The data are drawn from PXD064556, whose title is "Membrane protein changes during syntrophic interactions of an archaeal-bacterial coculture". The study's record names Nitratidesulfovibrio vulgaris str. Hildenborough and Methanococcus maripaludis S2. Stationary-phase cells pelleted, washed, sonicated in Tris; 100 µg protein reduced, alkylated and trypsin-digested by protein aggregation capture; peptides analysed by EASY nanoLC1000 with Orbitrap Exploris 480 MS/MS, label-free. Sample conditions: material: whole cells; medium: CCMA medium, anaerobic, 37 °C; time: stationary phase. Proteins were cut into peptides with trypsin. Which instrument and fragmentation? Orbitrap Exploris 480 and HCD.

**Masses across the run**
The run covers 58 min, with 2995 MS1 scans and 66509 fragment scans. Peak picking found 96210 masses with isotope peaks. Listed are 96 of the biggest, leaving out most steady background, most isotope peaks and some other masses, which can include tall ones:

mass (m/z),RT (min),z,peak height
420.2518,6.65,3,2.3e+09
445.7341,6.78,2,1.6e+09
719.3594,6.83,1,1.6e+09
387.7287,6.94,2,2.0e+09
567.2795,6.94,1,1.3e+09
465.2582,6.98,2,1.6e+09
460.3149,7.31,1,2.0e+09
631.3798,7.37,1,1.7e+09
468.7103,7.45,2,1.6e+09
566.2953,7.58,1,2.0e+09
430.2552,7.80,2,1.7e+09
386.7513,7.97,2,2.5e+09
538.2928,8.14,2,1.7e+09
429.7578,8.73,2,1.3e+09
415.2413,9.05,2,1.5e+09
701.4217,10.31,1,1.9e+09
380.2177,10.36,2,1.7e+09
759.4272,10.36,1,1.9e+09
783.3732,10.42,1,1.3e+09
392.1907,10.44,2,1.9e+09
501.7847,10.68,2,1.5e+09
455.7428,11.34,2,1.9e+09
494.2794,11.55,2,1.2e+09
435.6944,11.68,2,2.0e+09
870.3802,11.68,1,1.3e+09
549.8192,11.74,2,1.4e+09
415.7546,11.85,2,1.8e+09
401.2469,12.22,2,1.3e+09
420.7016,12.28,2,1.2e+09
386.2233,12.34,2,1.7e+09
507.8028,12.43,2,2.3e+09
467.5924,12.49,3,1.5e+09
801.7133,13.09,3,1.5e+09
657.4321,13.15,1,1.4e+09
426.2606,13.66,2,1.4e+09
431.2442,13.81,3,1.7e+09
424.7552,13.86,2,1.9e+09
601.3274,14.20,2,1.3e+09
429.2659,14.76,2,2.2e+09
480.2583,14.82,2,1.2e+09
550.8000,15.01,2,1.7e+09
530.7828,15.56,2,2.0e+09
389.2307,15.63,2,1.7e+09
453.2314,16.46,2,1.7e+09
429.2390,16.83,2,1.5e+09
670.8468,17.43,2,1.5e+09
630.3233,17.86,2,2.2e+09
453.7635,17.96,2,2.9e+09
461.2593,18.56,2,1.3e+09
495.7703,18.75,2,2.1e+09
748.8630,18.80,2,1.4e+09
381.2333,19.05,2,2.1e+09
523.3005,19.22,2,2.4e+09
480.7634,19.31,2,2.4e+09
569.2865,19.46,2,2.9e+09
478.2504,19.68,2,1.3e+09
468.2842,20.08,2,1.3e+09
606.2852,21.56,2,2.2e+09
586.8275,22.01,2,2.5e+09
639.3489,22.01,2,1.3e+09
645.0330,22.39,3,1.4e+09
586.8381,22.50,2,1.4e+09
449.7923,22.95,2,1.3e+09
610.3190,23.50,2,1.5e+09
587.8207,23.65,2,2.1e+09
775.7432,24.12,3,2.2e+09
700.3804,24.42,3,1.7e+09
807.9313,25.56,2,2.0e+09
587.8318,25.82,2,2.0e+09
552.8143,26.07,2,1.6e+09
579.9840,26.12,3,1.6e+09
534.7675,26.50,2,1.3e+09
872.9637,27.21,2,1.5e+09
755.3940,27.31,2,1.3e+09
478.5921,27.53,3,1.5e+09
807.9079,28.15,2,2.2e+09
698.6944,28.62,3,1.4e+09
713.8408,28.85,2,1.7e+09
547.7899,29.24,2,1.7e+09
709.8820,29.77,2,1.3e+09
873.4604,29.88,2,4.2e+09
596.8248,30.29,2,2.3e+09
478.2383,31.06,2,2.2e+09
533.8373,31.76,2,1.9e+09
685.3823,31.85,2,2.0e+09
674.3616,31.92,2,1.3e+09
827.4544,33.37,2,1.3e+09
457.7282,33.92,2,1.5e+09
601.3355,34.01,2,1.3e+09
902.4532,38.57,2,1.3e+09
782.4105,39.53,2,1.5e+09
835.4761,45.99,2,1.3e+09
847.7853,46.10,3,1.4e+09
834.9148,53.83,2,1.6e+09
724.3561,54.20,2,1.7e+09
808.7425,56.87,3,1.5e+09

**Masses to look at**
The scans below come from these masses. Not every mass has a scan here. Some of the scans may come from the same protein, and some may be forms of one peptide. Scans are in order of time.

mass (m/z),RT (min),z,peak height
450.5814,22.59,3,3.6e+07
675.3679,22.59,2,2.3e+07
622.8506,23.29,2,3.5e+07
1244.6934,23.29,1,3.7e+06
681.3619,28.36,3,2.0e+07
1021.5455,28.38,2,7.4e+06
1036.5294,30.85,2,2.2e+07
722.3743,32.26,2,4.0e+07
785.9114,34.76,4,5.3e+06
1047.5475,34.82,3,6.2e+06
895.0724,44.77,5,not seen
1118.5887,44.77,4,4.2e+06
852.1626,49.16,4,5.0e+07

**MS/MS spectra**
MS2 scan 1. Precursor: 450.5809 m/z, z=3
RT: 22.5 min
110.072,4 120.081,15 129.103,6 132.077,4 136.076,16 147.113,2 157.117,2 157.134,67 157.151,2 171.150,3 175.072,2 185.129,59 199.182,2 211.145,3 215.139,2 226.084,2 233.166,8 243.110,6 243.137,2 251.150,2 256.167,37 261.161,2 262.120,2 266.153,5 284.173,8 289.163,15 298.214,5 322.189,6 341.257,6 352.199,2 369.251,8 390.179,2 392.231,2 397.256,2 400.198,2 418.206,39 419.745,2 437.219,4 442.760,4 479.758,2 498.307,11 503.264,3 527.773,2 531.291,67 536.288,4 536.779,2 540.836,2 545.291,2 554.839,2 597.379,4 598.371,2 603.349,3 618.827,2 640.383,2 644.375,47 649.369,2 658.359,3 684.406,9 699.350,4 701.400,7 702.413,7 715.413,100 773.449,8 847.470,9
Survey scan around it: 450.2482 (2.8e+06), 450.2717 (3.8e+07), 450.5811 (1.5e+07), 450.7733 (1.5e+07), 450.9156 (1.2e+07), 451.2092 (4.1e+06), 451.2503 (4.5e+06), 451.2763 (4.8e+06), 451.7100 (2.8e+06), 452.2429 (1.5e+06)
Fragment annotation: 110.072 immonium H | 120.081 immonium F | 129.103 y1-H2O | 136.076 immonium Y | 147.113 y1 | 233.166 a2 | 261.161 b2 | 284.173 y2 | 397.256 y3 | 479.758 y8-NH3²⁺ | 498.307 y4 | 503.264 b4 | 536.288 y9-H2O²⁺ | 536.779 y9-NH3²⁺ | 545.291 y9²⁺ | 597.379 y5 | 618.827 y10²⁺ | 684.406 y6 | 847.470 y7
Proposed peptide: LFNQYSVTIHK
Posterior probability: 99%
Not ruled out: none close
Source protein: Zinc resistance-associated protein (DVU_0036, Q72G25, Nitratidesulfovibrio vulgaris)
Likely interfering peptide: ALALIEGRG/2 at m/z 450.27, with 185.129 b2 | 256.167 b3 | 289.163 y3 | 369.251 b4 | 418.206 y4 | 531.291 y5 | 644.375 y6 | 715.413 y7

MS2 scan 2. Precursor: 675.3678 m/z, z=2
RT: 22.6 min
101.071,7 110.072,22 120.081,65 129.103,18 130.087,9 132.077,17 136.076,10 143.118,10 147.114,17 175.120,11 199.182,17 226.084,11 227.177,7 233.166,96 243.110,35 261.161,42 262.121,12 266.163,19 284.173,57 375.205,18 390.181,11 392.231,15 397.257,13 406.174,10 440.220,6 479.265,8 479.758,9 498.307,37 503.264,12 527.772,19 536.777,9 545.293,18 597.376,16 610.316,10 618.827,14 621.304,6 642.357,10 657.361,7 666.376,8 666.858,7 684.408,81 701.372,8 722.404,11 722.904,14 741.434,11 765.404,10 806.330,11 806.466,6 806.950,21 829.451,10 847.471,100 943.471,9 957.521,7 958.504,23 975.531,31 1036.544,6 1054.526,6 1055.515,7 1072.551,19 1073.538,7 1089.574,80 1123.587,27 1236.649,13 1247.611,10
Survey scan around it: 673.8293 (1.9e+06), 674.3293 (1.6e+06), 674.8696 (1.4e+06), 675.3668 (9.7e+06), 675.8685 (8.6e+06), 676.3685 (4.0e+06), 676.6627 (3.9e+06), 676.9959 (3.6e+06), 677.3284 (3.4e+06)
The same neutral mass as scan 1, in a different charge state and at about the same time. Recurring here: scan 1's y2, y3, y4, y5, y6, y7, y9²⁺ and y10²⁺.
Fragment annotation: 101.071 immonium Q | 110.072 immonium H | 120.081 immonium F | 129.103 y1-H2O | 130.087 y1-NH3 | 136.076 immonium Y | 147.114 y1 | 233.166 a2 | 243.110 int. NQ | 261.161 b2 | 262.121 int. FN | 266.163 y2-H2O | 284.173 y2 | 375.205 b3 | 390.181 int. FNQ | 397.257 y3 | 406.174 int. NQY | 479.265 y8-H2O²⁺ | 479.758 y8-NH3²⁺ | 498.307 y4 | 503.264 b4 | 536.777 y9-NH3²⁺ | 545.293 y9²⁺ | 597.376 y5 | 610.316 y10-NH3²⁺ | 618.827 y10²⁺ | 666.858 prec-NH3²⁺ | 684.408 y6 | 847.471 y7 | 957.521 y8-H2O | 958.504 y8-NH3 | 975.531 y8 | 1072.551 y9-NH3 | 1089.574 y9 | 1236.649 y10
Proposed peptide: LFNQYSVTIHK
Posterior probability: 99%
Not ruled out: none close
Source protein: Zinc resistance-associated protein (DVU_0036, Q72G25, Nitratidesulfovibrio vulgaris)

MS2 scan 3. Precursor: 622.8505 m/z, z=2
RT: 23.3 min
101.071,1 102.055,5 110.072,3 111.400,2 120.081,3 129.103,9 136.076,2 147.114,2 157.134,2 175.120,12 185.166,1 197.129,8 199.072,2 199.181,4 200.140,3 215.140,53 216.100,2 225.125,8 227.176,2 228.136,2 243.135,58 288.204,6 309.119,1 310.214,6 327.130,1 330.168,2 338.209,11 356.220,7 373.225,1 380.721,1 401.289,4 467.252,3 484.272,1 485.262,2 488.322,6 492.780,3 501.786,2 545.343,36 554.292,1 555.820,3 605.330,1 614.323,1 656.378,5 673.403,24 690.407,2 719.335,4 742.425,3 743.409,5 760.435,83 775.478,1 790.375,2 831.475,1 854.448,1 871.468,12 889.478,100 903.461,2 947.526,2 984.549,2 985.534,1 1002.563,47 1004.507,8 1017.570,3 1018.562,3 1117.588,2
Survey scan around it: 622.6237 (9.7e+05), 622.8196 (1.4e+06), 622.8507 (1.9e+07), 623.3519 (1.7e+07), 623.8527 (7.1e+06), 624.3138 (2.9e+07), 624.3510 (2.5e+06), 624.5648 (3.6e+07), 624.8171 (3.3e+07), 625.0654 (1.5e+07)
Fragment annotation: 101.071 immonium Q | 102.055 a1 | 175.120 y1 | 199.181 int. LI-CO | 215.140 a2 | 216.100 int. SQ | 225.125 b2-H2O | 227.176 int. LI | 243.135 b2 | 288.204 y2 | 330.168 int. IES | 338.209 b3-H2O | 356.220 b3 | 380.721 y7²⁺ | 401.289 y3 | 467.252 b4-H2O | 485.262 b4 | 488.322 y4 | 492.780 y9-H2O²⁺ | 501.786 y9²⁺ | 545.343 y5 | 656.378 y6-NH3 | 673.403 y6 | 742.425 y7-H2O | 743.409 y7-NH3 | 760.435 y7 | 871.468 y8-H2O | 889.478 y8 | 984.549 y9-H2O | 985.534 y9-NH3 | 1002.563 y9
Proposed peptide: ELIESQGSIIR
Posterior probability: 99%
Not ruled out: none close
Source protein: Zinc resistance-associated protein (DVU_0036, Q72G25, Nitratidesulfovibrio vulgaris)

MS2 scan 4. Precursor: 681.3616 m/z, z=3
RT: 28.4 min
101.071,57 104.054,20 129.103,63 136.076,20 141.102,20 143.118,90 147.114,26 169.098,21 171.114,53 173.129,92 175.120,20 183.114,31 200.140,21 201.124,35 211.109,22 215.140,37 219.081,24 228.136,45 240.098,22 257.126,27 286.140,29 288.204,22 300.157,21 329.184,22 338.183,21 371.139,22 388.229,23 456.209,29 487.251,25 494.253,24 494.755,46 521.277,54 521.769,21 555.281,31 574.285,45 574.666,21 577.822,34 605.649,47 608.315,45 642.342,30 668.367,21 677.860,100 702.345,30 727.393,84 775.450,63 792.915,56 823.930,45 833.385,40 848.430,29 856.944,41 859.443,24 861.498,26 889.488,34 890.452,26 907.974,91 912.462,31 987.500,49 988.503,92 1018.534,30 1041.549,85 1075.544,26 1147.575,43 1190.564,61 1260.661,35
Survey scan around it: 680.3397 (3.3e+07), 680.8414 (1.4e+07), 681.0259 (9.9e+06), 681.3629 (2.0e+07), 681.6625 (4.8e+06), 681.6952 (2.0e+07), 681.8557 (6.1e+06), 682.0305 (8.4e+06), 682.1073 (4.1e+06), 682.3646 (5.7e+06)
Fragment annotation: 101.071 immonium Q | 104.054 immonium M | 129.103 y1-H2O | 147.114 y1 | 173.129 a2 | 183.114 b2-H2O | 201.124 b2 | 300.157 int. VAE | 329.184 b3 | 521.277 y10²⁺ | 577.822 y11²⁺ | 642.342 y12²⁺ | 677.860 y13²⁺ | 727.393 y14²⁺ | 792.915 y15²⁺ | 848.430 b16²⁺ | 856.944 y16²⁺ | 912.462 y17-NH3²⁺ | 1041.549 y10
Proposed peptide: SLQQMVAELPGDRQAAAQK selected as M+1
Posterior probability: 99%
Not ruled out: none close
Source protein: Zinc resistance-associated protein (DVU_0036, Q72G25, Nitratidesulfovibrio vulgaris)

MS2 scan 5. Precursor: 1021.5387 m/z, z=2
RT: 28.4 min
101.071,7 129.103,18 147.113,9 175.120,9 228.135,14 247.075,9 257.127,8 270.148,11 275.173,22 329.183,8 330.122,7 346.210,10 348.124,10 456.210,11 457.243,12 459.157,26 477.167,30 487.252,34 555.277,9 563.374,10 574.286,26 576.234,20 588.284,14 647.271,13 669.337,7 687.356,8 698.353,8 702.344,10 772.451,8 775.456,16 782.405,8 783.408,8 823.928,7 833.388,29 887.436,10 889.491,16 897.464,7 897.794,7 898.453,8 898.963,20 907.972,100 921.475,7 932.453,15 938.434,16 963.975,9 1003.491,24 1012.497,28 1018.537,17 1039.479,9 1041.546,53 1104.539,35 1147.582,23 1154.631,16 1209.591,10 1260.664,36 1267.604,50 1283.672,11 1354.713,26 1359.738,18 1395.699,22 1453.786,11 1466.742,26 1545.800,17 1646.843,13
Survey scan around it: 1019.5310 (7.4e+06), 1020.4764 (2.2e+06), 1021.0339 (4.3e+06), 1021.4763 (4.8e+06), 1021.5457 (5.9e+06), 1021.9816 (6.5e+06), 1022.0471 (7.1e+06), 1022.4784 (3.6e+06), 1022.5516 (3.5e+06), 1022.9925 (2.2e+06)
Fragment annotation: 101.071 immonium Q | 129.103 y1-H2O | 147.113 y1 | 275.173 y2 | 329.183 b3 | 346.210 y3 | 457.243 b4 | 588.284 b5 | 669.337 b6-H2O | 687.356 b6 | 772.451 y7 | 887.436 b8 | 1041.546 y10 | 1154.631 y11 | 1283.672 y12 | 1354.713 y13 | 1453.786 y14
Proposed peptide: SLQQMVAELPGDRQAAAQK selected as M+1
Posterior probability: 99%
Not ruled out: none close
Source protein: Zinc resistance-associated protein (DVU_0036, Q72G25, Nitratidesulfovibrio vulgaris)

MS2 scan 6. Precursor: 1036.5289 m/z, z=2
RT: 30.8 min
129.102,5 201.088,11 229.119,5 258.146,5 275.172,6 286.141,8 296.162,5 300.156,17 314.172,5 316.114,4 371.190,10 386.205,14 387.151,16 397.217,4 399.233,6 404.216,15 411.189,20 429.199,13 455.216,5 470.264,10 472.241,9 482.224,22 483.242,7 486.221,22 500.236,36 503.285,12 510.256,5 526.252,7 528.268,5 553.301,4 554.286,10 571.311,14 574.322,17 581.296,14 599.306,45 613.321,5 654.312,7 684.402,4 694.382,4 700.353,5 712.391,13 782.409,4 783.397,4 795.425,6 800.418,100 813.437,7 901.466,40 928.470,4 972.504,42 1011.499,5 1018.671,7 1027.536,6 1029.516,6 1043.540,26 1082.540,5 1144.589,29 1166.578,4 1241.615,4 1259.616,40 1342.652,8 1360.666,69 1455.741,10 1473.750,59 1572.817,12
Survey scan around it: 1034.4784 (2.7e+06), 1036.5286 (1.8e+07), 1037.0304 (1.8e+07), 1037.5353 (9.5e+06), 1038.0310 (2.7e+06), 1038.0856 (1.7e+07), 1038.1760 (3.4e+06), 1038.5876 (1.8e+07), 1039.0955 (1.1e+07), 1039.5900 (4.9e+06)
Fragment annotation: 129.102 y1-H2O | 201.088 b2 | 229.119 int. LD | 258.146 y2-NH3 | 275.172 y2 | 286.141 int. DAV | 296.162 b3-H2O | 300.156 int. ALD | 314.172 b3 | 386.205 y3-H2O | 404.216 y3 | 411.189 b4-H2O | 429.199 b4 | 472.241 a5 | 482.224 b5-H2O | 500.236 b5 | 503.285 y4 | 526.252 int. PEAVE | 571.311 a6 | 574.322 y5 | 581.296 b6-H2O | 599.306 b6 | 654.312 int. PEAVEQ | 694.382 b7-H2O | 712.391 b7 | 782.409 y7-H2O | 783.397 y7-NH3 | 795.425 b8-H2O | 800.418 y7 | 813.437 b8 | 901.466 y8 | 928.470 b9 | 972.504 y9 | 1011.499 b10-H2O | 1029.516 b10 | 1043.540 y10 | 1082.540 b11-H2O | 1144.589 y11 | 1241.615 y12-H2O | 1259.616 y12 | 1342.652 y13-H2O | 1360.666 y13 | 1455.741 y14-H2O | 1473.750 y14 | 1572.817 y15
Proposed peptide: EALDAVLTDTAATPEAVEQK
Posterior probability: 99%
Not ruled out: none close
Source protein: Zinc resistance-associated protein (DVU_0036, Q72G25, Nitratidesulfovibrio vulgaris)

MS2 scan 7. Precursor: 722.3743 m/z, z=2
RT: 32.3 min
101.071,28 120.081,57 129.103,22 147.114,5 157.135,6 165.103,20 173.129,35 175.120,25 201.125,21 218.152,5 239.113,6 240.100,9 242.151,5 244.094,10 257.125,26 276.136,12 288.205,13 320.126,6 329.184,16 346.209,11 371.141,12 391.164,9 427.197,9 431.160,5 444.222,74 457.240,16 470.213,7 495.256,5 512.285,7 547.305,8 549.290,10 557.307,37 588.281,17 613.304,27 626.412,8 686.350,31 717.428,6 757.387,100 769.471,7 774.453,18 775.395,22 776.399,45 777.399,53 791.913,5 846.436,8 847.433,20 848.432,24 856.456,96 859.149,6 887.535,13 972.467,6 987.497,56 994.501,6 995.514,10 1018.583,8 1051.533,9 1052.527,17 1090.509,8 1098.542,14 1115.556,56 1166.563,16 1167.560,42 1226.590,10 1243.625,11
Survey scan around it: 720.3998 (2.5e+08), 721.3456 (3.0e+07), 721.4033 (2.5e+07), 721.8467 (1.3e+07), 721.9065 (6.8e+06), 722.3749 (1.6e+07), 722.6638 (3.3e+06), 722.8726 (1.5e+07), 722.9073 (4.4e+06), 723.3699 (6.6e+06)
Fragment annotation: 101.071 immonium Q | 173.129 a2 | 175.120 y1 | 201.125 b2 | 242.151 int. LQ | 257.125 int. QQ | 329.184 b3 | 427.197 y4-NH3 | 444.222 y4 | 457.240 b4 | 557.307 y5 | 588.281 b5 | 613.304 y11-H2O²⁺ | 686.350 y6 | 757.387 y7 | 856.456 y8 | 987.497 y9 | 1115.556 y10 | 1226.590 y11-NH3 | 1243.625 y11
Proposed peptide: SLQQMVAELPGDR
Posterior probability: 99%
Not ruled out: none close
Source protein: Zinc resistance-associated protein (DVU_0036, Q72G25, Nitratidesulfovibrio vulgaris)
Likely interfering peptide: FQDGFAPMPAGFR/2 at m/z 720.84, with 276.136 b2 | 391.164 b3 | 547.305 y5 | 775.395 y7 | 846.436 y8

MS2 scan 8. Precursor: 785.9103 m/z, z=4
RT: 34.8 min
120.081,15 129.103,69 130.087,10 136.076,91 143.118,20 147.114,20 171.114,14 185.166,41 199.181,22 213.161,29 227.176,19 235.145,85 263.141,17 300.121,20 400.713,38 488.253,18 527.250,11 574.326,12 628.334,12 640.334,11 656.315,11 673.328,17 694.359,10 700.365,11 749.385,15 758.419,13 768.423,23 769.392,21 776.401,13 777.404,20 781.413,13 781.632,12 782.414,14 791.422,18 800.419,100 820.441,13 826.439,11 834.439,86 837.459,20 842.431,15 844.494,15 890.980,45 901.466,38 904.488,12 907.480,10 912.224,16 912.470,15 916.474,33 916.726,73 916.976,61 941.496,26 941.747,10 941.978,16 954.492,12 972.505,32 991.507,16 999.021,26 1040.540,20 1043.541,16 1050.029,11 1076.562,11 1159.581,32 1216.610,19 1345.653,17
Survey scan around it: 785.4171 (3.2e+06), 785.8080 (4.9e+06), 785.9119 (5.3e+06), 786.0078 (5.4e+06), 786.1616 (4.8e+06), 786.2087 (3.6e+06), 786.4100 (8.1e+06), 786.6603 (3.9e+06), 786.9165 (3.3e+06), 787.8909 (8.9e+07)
Against scan 6, this peptide measures about 1068.57 Da heavier. Shared peaks include scan 6's y5, y7, y8, y9 and y10.
Fragment annotation: 129.103 y1-H2O | 130.087 y1-NH3 | 147.114 y1 | 185.166 a2 | 213.161 b2 | 400.713 y7²⁺ | 574.326 y5 | 749.385 b13²⁺ | 781.413 prec-H2O⁴⁺ | 782.414 y7-H2O | 800.419 y7 | 834.439 b15²⁺ | 842.431 b7 | 890.980 b16²⁺ | 901.466 y8 | 941.496 b17²⁺ | 954.492 y9-H2O | 972.505 y9 | 999.021 b18²⁺ | 1040.540 b19-H2O²⁺ | 1043.541 y10
Proposed peptide: LVEQEKDAREALDAVLTDTAATPEAVEQK
Posterior probability: 90%
Not ruled out: none close
Source protein: Zinc resistance-associated protein (DVU_0036, Q72G25, Nitratidesulfovibrio vulgaris)

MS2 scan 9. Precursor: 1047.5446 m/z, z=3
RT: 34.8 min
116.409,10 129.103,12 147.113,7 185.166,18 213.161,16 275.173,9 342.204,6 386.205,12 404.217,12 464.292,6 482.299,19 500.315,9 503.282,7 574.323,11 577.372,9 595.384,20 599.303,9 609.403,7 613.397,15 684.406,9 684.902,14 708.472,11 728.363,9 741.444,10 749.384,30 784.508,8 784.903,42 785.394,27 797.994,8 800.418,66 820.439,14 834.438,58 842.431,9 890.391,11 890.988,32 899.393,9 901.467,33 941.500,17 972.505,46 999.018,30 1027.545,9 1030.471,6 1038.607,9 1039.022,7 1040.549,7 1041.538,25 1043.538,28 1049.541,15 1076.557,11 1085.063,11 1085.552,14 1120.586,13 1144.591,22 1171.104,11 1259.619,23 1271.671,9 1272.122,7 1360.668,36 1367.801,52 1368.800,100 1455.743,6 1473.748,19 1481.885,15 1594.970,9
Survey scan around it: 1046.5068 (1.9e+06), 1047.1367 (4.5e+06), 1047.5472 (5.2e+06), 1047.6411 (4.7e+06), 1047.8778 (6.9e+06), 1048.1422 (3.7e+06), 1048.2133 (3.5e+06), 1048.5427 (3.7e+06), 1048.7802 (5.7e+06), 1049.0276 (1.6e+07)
Same neutral mass as scan 8, in a different charge state and at about the same time. The peaks in common include that scan's b17²⁺, b18²⁺, y1, y5, y7, y8, y9 and y10.
Fragment annotation: 129.103 y1-H2O | 147.113 y1 | 185.166 a2 | 213.161 b2 | 275.173 y2 | 342.204 b3 | 386.205 y3-H2O | 404.217 y3 | 503.282 y4 | 574.323 y5 | 599.303 b5 | 749.384 b13²⁺ | 784.903 b14²⁺ | 800.418 y7 | 834.438 b15²⁺ | 842.431 b7 | 890.988 b16²⁺ | 901.467 y8 | 941.500 b17²⁺ | 972.505 y9 | 999.018 b18²⁺ | 1041.538 prec-H2O³⁺ | 1043.538 y10 | 1049.541 b19²⁺ | 1076.557 b20-NH3²⁺ | 1085.063 b20²⁺ | 1120.586 b21²⁺ | 1144.591 y11 | 1171.104 b22²⁺ | 1259.619 y12 | 1271.671 y24²⁺ | 1360.668 y13 | 1455.743 y14-H2O | 1473.748 y14
Proposed peptide: LVEQEKDAREALDAVLTDTAATPEAVEQK
Posterior probability: 99%
Not ruled out: none close
Source protein: Zinc resistance-associated protein (DVU_0036, Q72G25, Nitratidesulfovibrio vulgaris)

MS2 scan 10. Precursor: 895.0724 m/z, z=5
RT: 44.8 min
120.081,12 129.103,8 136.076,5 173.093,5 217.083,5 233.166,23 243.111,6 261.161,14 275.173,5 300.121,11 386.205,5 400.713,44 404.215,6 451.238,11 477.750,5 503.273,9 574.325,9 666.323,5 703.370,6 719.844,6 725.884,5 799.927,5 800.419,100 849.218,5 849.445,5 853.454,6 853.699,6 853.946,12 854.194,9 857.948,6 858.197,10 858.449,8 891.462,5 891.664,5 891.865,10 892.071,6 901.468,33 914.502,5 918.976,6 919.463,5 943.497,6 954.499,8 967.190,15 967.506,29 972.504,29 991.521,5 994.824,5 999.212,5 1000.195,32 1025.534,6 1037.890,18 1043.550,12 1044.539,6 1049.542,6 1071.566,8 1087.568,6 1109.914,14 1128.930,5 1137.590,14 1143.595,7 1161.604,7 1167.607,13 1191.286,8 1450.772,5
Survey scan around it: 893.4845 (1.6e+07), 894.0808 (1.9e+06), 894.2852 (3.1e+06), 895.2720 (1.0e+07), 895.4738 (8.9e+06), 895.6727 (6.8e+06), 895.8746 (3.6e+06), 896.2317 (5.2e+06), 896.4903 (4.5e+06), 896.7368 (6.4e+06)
Compared with scan 8, this peptide measures about 1330.71 Da heavier. The peaks in common include that scan's y5, y7, y7²⁺, y8, y9 and y10.
Fragment annotation: 120.081 immonium F | 129.103 y1-H2O | 136.076 immonium Y | 173.093 int. TA | 217.083 int. TD | 233.166 a2 | 243.111 int. NQ | 261.161 b2 | 275.173 y2 | 386.205 y3-H2O | 400.713 y7²⁺ | 404.215 y3 | 451.238 y8²⁺ | 477.750 y9-H2O²⁺ | 503.273 b4 | 574.325 y5 | 666.323 b5 | 703.370 y6 | 800.419 y7 | 891.462 prec-H2O⁵⁺ | 891.664 prec-NH3⁵⁺ | 891.865 prec-NH3⁵⁺ isotope | 892.071 prec-NH3⁵⁺ 2nd isotope | 901.468 y8 | 943.497 b24³⁺ | 954.499 y9-H2O | 967.190 b25³⁺ | 972.504 y9 | 1000.195 b26³⁺ | 1025.534 y10-H2O | 1037.890 b27³⁺ | 1043.550 y10 | 1049.542 b9-NH3 | 1071.566 b28³⁺ | 1109.914 b29³⁺ | 1143.595 b30³⁺
Proposed peptide: LFNQYSVTIHKLVEQEKDAREALDAVLTDTAATPEAVEQK
Posterior probability: 90%
Not ruled out: none close
Source protein: Zinc resistance-associated protein (DVU_0036, Q72G25, Nitratidesulfovibrio vulgaris)

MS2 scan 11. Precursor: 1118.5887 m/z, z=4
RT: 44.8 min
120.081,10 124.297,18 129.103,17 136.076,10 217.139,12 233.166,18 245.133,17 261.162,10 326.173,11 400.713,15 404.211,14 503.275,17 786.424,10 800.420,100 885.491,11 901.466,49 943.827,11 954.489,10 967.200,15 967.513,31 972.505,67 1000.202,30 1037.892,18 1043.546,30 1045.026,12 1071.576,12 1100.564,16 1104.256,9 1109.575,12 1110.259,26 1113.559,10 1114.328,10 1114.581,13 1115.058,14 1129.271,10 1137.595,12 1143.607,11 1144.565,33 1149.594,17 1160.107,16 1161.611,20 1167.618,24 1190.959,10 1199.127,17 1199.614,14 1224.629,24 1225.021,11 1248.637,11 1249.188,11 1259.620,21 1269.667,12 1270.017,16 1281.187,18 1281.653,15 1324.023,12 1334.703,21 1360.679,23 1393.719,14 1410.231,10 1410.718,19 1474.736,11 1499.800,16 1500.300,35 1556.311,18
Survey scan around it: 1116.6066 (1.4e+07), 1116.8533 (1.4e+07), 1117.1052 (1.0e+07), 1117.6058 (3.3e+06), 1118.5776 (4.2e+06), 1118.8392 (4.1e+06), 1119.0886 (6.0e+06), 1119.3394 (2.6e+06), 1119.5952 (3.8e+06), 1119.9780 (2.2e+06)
Same neutral mass as scan 10, in a different charge state and at about the same time. The peaks in common include scan 10's b28³⁺, b30³⁺, y3, y7, y7²⁺, y8, y9 and y10.
Fragment annotation: 120.081 immonium F | 129.103 y1-H2O | 136.076 immonium Y | 233.166 a2 | 261.162 b2 | 400.713 y7²⁺ | 404.211 y3 | 800.420 y7 | 901.466 y8 | 954.489 y9-H2O | 972.505 y9 | 1000.202 b26³⁺ | 1037.892 b27³⁺ | 1043.546 y10 | 1071.576 b28³⁺ | 1114.328 prec-NH3⁴⁺ | 1114.581 y21²⁺ | 1143.607 b30³⁺ | 1190.959 b32³⁺ | 1224.629 b33³⁺ | 1259.620 y12 | 1360.679 y13 | 1499.800 b26²⁺ | 1500.300 b26²⁺ isotope
Proposed peptide: LFNQYSVTIHKLVEQEKDAREALDAVLTDTAATPEAVEQK
Posterior probability: 90%
Not ruled out: none close
Source protein: Zinc resistance-associated protein (DVU_0036, Q72G25, Nitratidesulfovibrio vulgaris)

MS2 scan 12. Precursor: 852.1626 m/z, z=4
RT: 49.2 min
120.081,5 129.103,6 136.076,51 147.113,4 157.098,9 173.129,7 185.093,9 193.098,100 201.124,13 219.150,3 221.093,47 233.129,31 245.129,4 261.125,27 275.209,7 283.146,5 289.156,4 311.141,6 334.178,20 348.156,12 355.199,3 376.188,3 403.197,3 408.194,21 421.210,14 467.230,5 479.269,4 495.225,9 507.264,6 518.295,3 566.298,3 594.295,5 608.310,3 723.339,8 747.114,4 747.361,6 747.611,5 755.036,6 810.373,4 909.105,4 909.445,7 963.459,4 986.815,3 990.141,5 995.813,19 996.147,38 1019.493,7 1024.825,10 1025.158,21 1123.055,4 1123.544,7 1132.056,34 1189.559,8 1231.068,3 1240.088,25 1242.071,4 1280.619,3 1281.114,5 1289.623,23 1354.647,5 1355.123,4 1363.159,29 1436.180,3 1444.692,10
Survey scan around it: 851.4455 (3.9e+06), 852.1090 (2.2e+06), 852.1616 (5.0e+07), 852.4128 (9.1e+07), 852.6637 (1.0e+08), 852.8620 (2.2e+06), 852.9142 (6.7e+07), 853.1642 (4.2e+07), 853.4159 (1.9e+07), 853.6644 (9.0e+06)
Fragment annotation: no ion series assigned
Proposed peptide: unidentified

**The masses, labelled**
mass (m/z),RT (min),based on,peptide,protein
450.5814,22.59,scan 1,LFNQYSVTIHK,Zinc resistance-associated protein (Q72G25)
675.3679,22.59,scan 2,LFNQYSVTIHK,Zinc resistance-associated protein (Q72G25)
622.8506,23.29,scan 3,ELIESQGSIIR,Zinc resistance-associated protein (Q72G25)
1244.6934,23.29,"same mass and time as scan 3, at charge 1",ELIESQGSIIR,Zinc resistance-associated protein (Q72G25)
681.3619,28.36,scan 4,SLQQMVAELPGDRQAAAQK selected as M+1,Zinc resistance-associated protein (Q72G25)
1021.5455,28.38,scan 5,SLQQMVAELPGDRQAAAQK selected as M+1,Zinc resistance-associated protein (Q72G25)
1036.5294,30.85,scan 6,EALDAVLTDTAATPEAVEQK,Zinc resistance-associated protein (Q72G25)
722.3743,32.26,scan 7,SLQQMVAELPGDR,Zinc resistance-associated protein (Q72G25)
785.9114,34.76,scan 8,LVEQEKDAREALDAVLTDTAATPEAVEQK,Zinc resistance-associated protein (Q72G25)
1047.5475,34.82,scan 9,LVEQEKDAREALDAVLTDTAATPEAVEQK,Zinc resistance-associated protein (Q72G25)
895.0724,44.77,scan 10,LFNQYSVTIHKLVEQEKDAREALDAVLTDTAATPEAVEQK,Zinc resistance-associated protein (Q72G25)
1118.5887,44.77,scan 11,LFNQYSVTIHKLVEQEKDAREALDAVLTDTAATPEAVEQK,Zinc resistance-associated protein (Q72G25)
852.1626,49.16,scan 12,not assigned,-

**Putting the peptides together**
- Scans 1, 2, 3, 4, 5, 6, 7, 8, 9, 10 and 11: 7 peptides of Zinc resistance-associated protein (DVU_0036, Q72G25, Nitratidesulfovibrio vulgaris). These scans cover residues 37-95 and 98-108 of its 151 residues.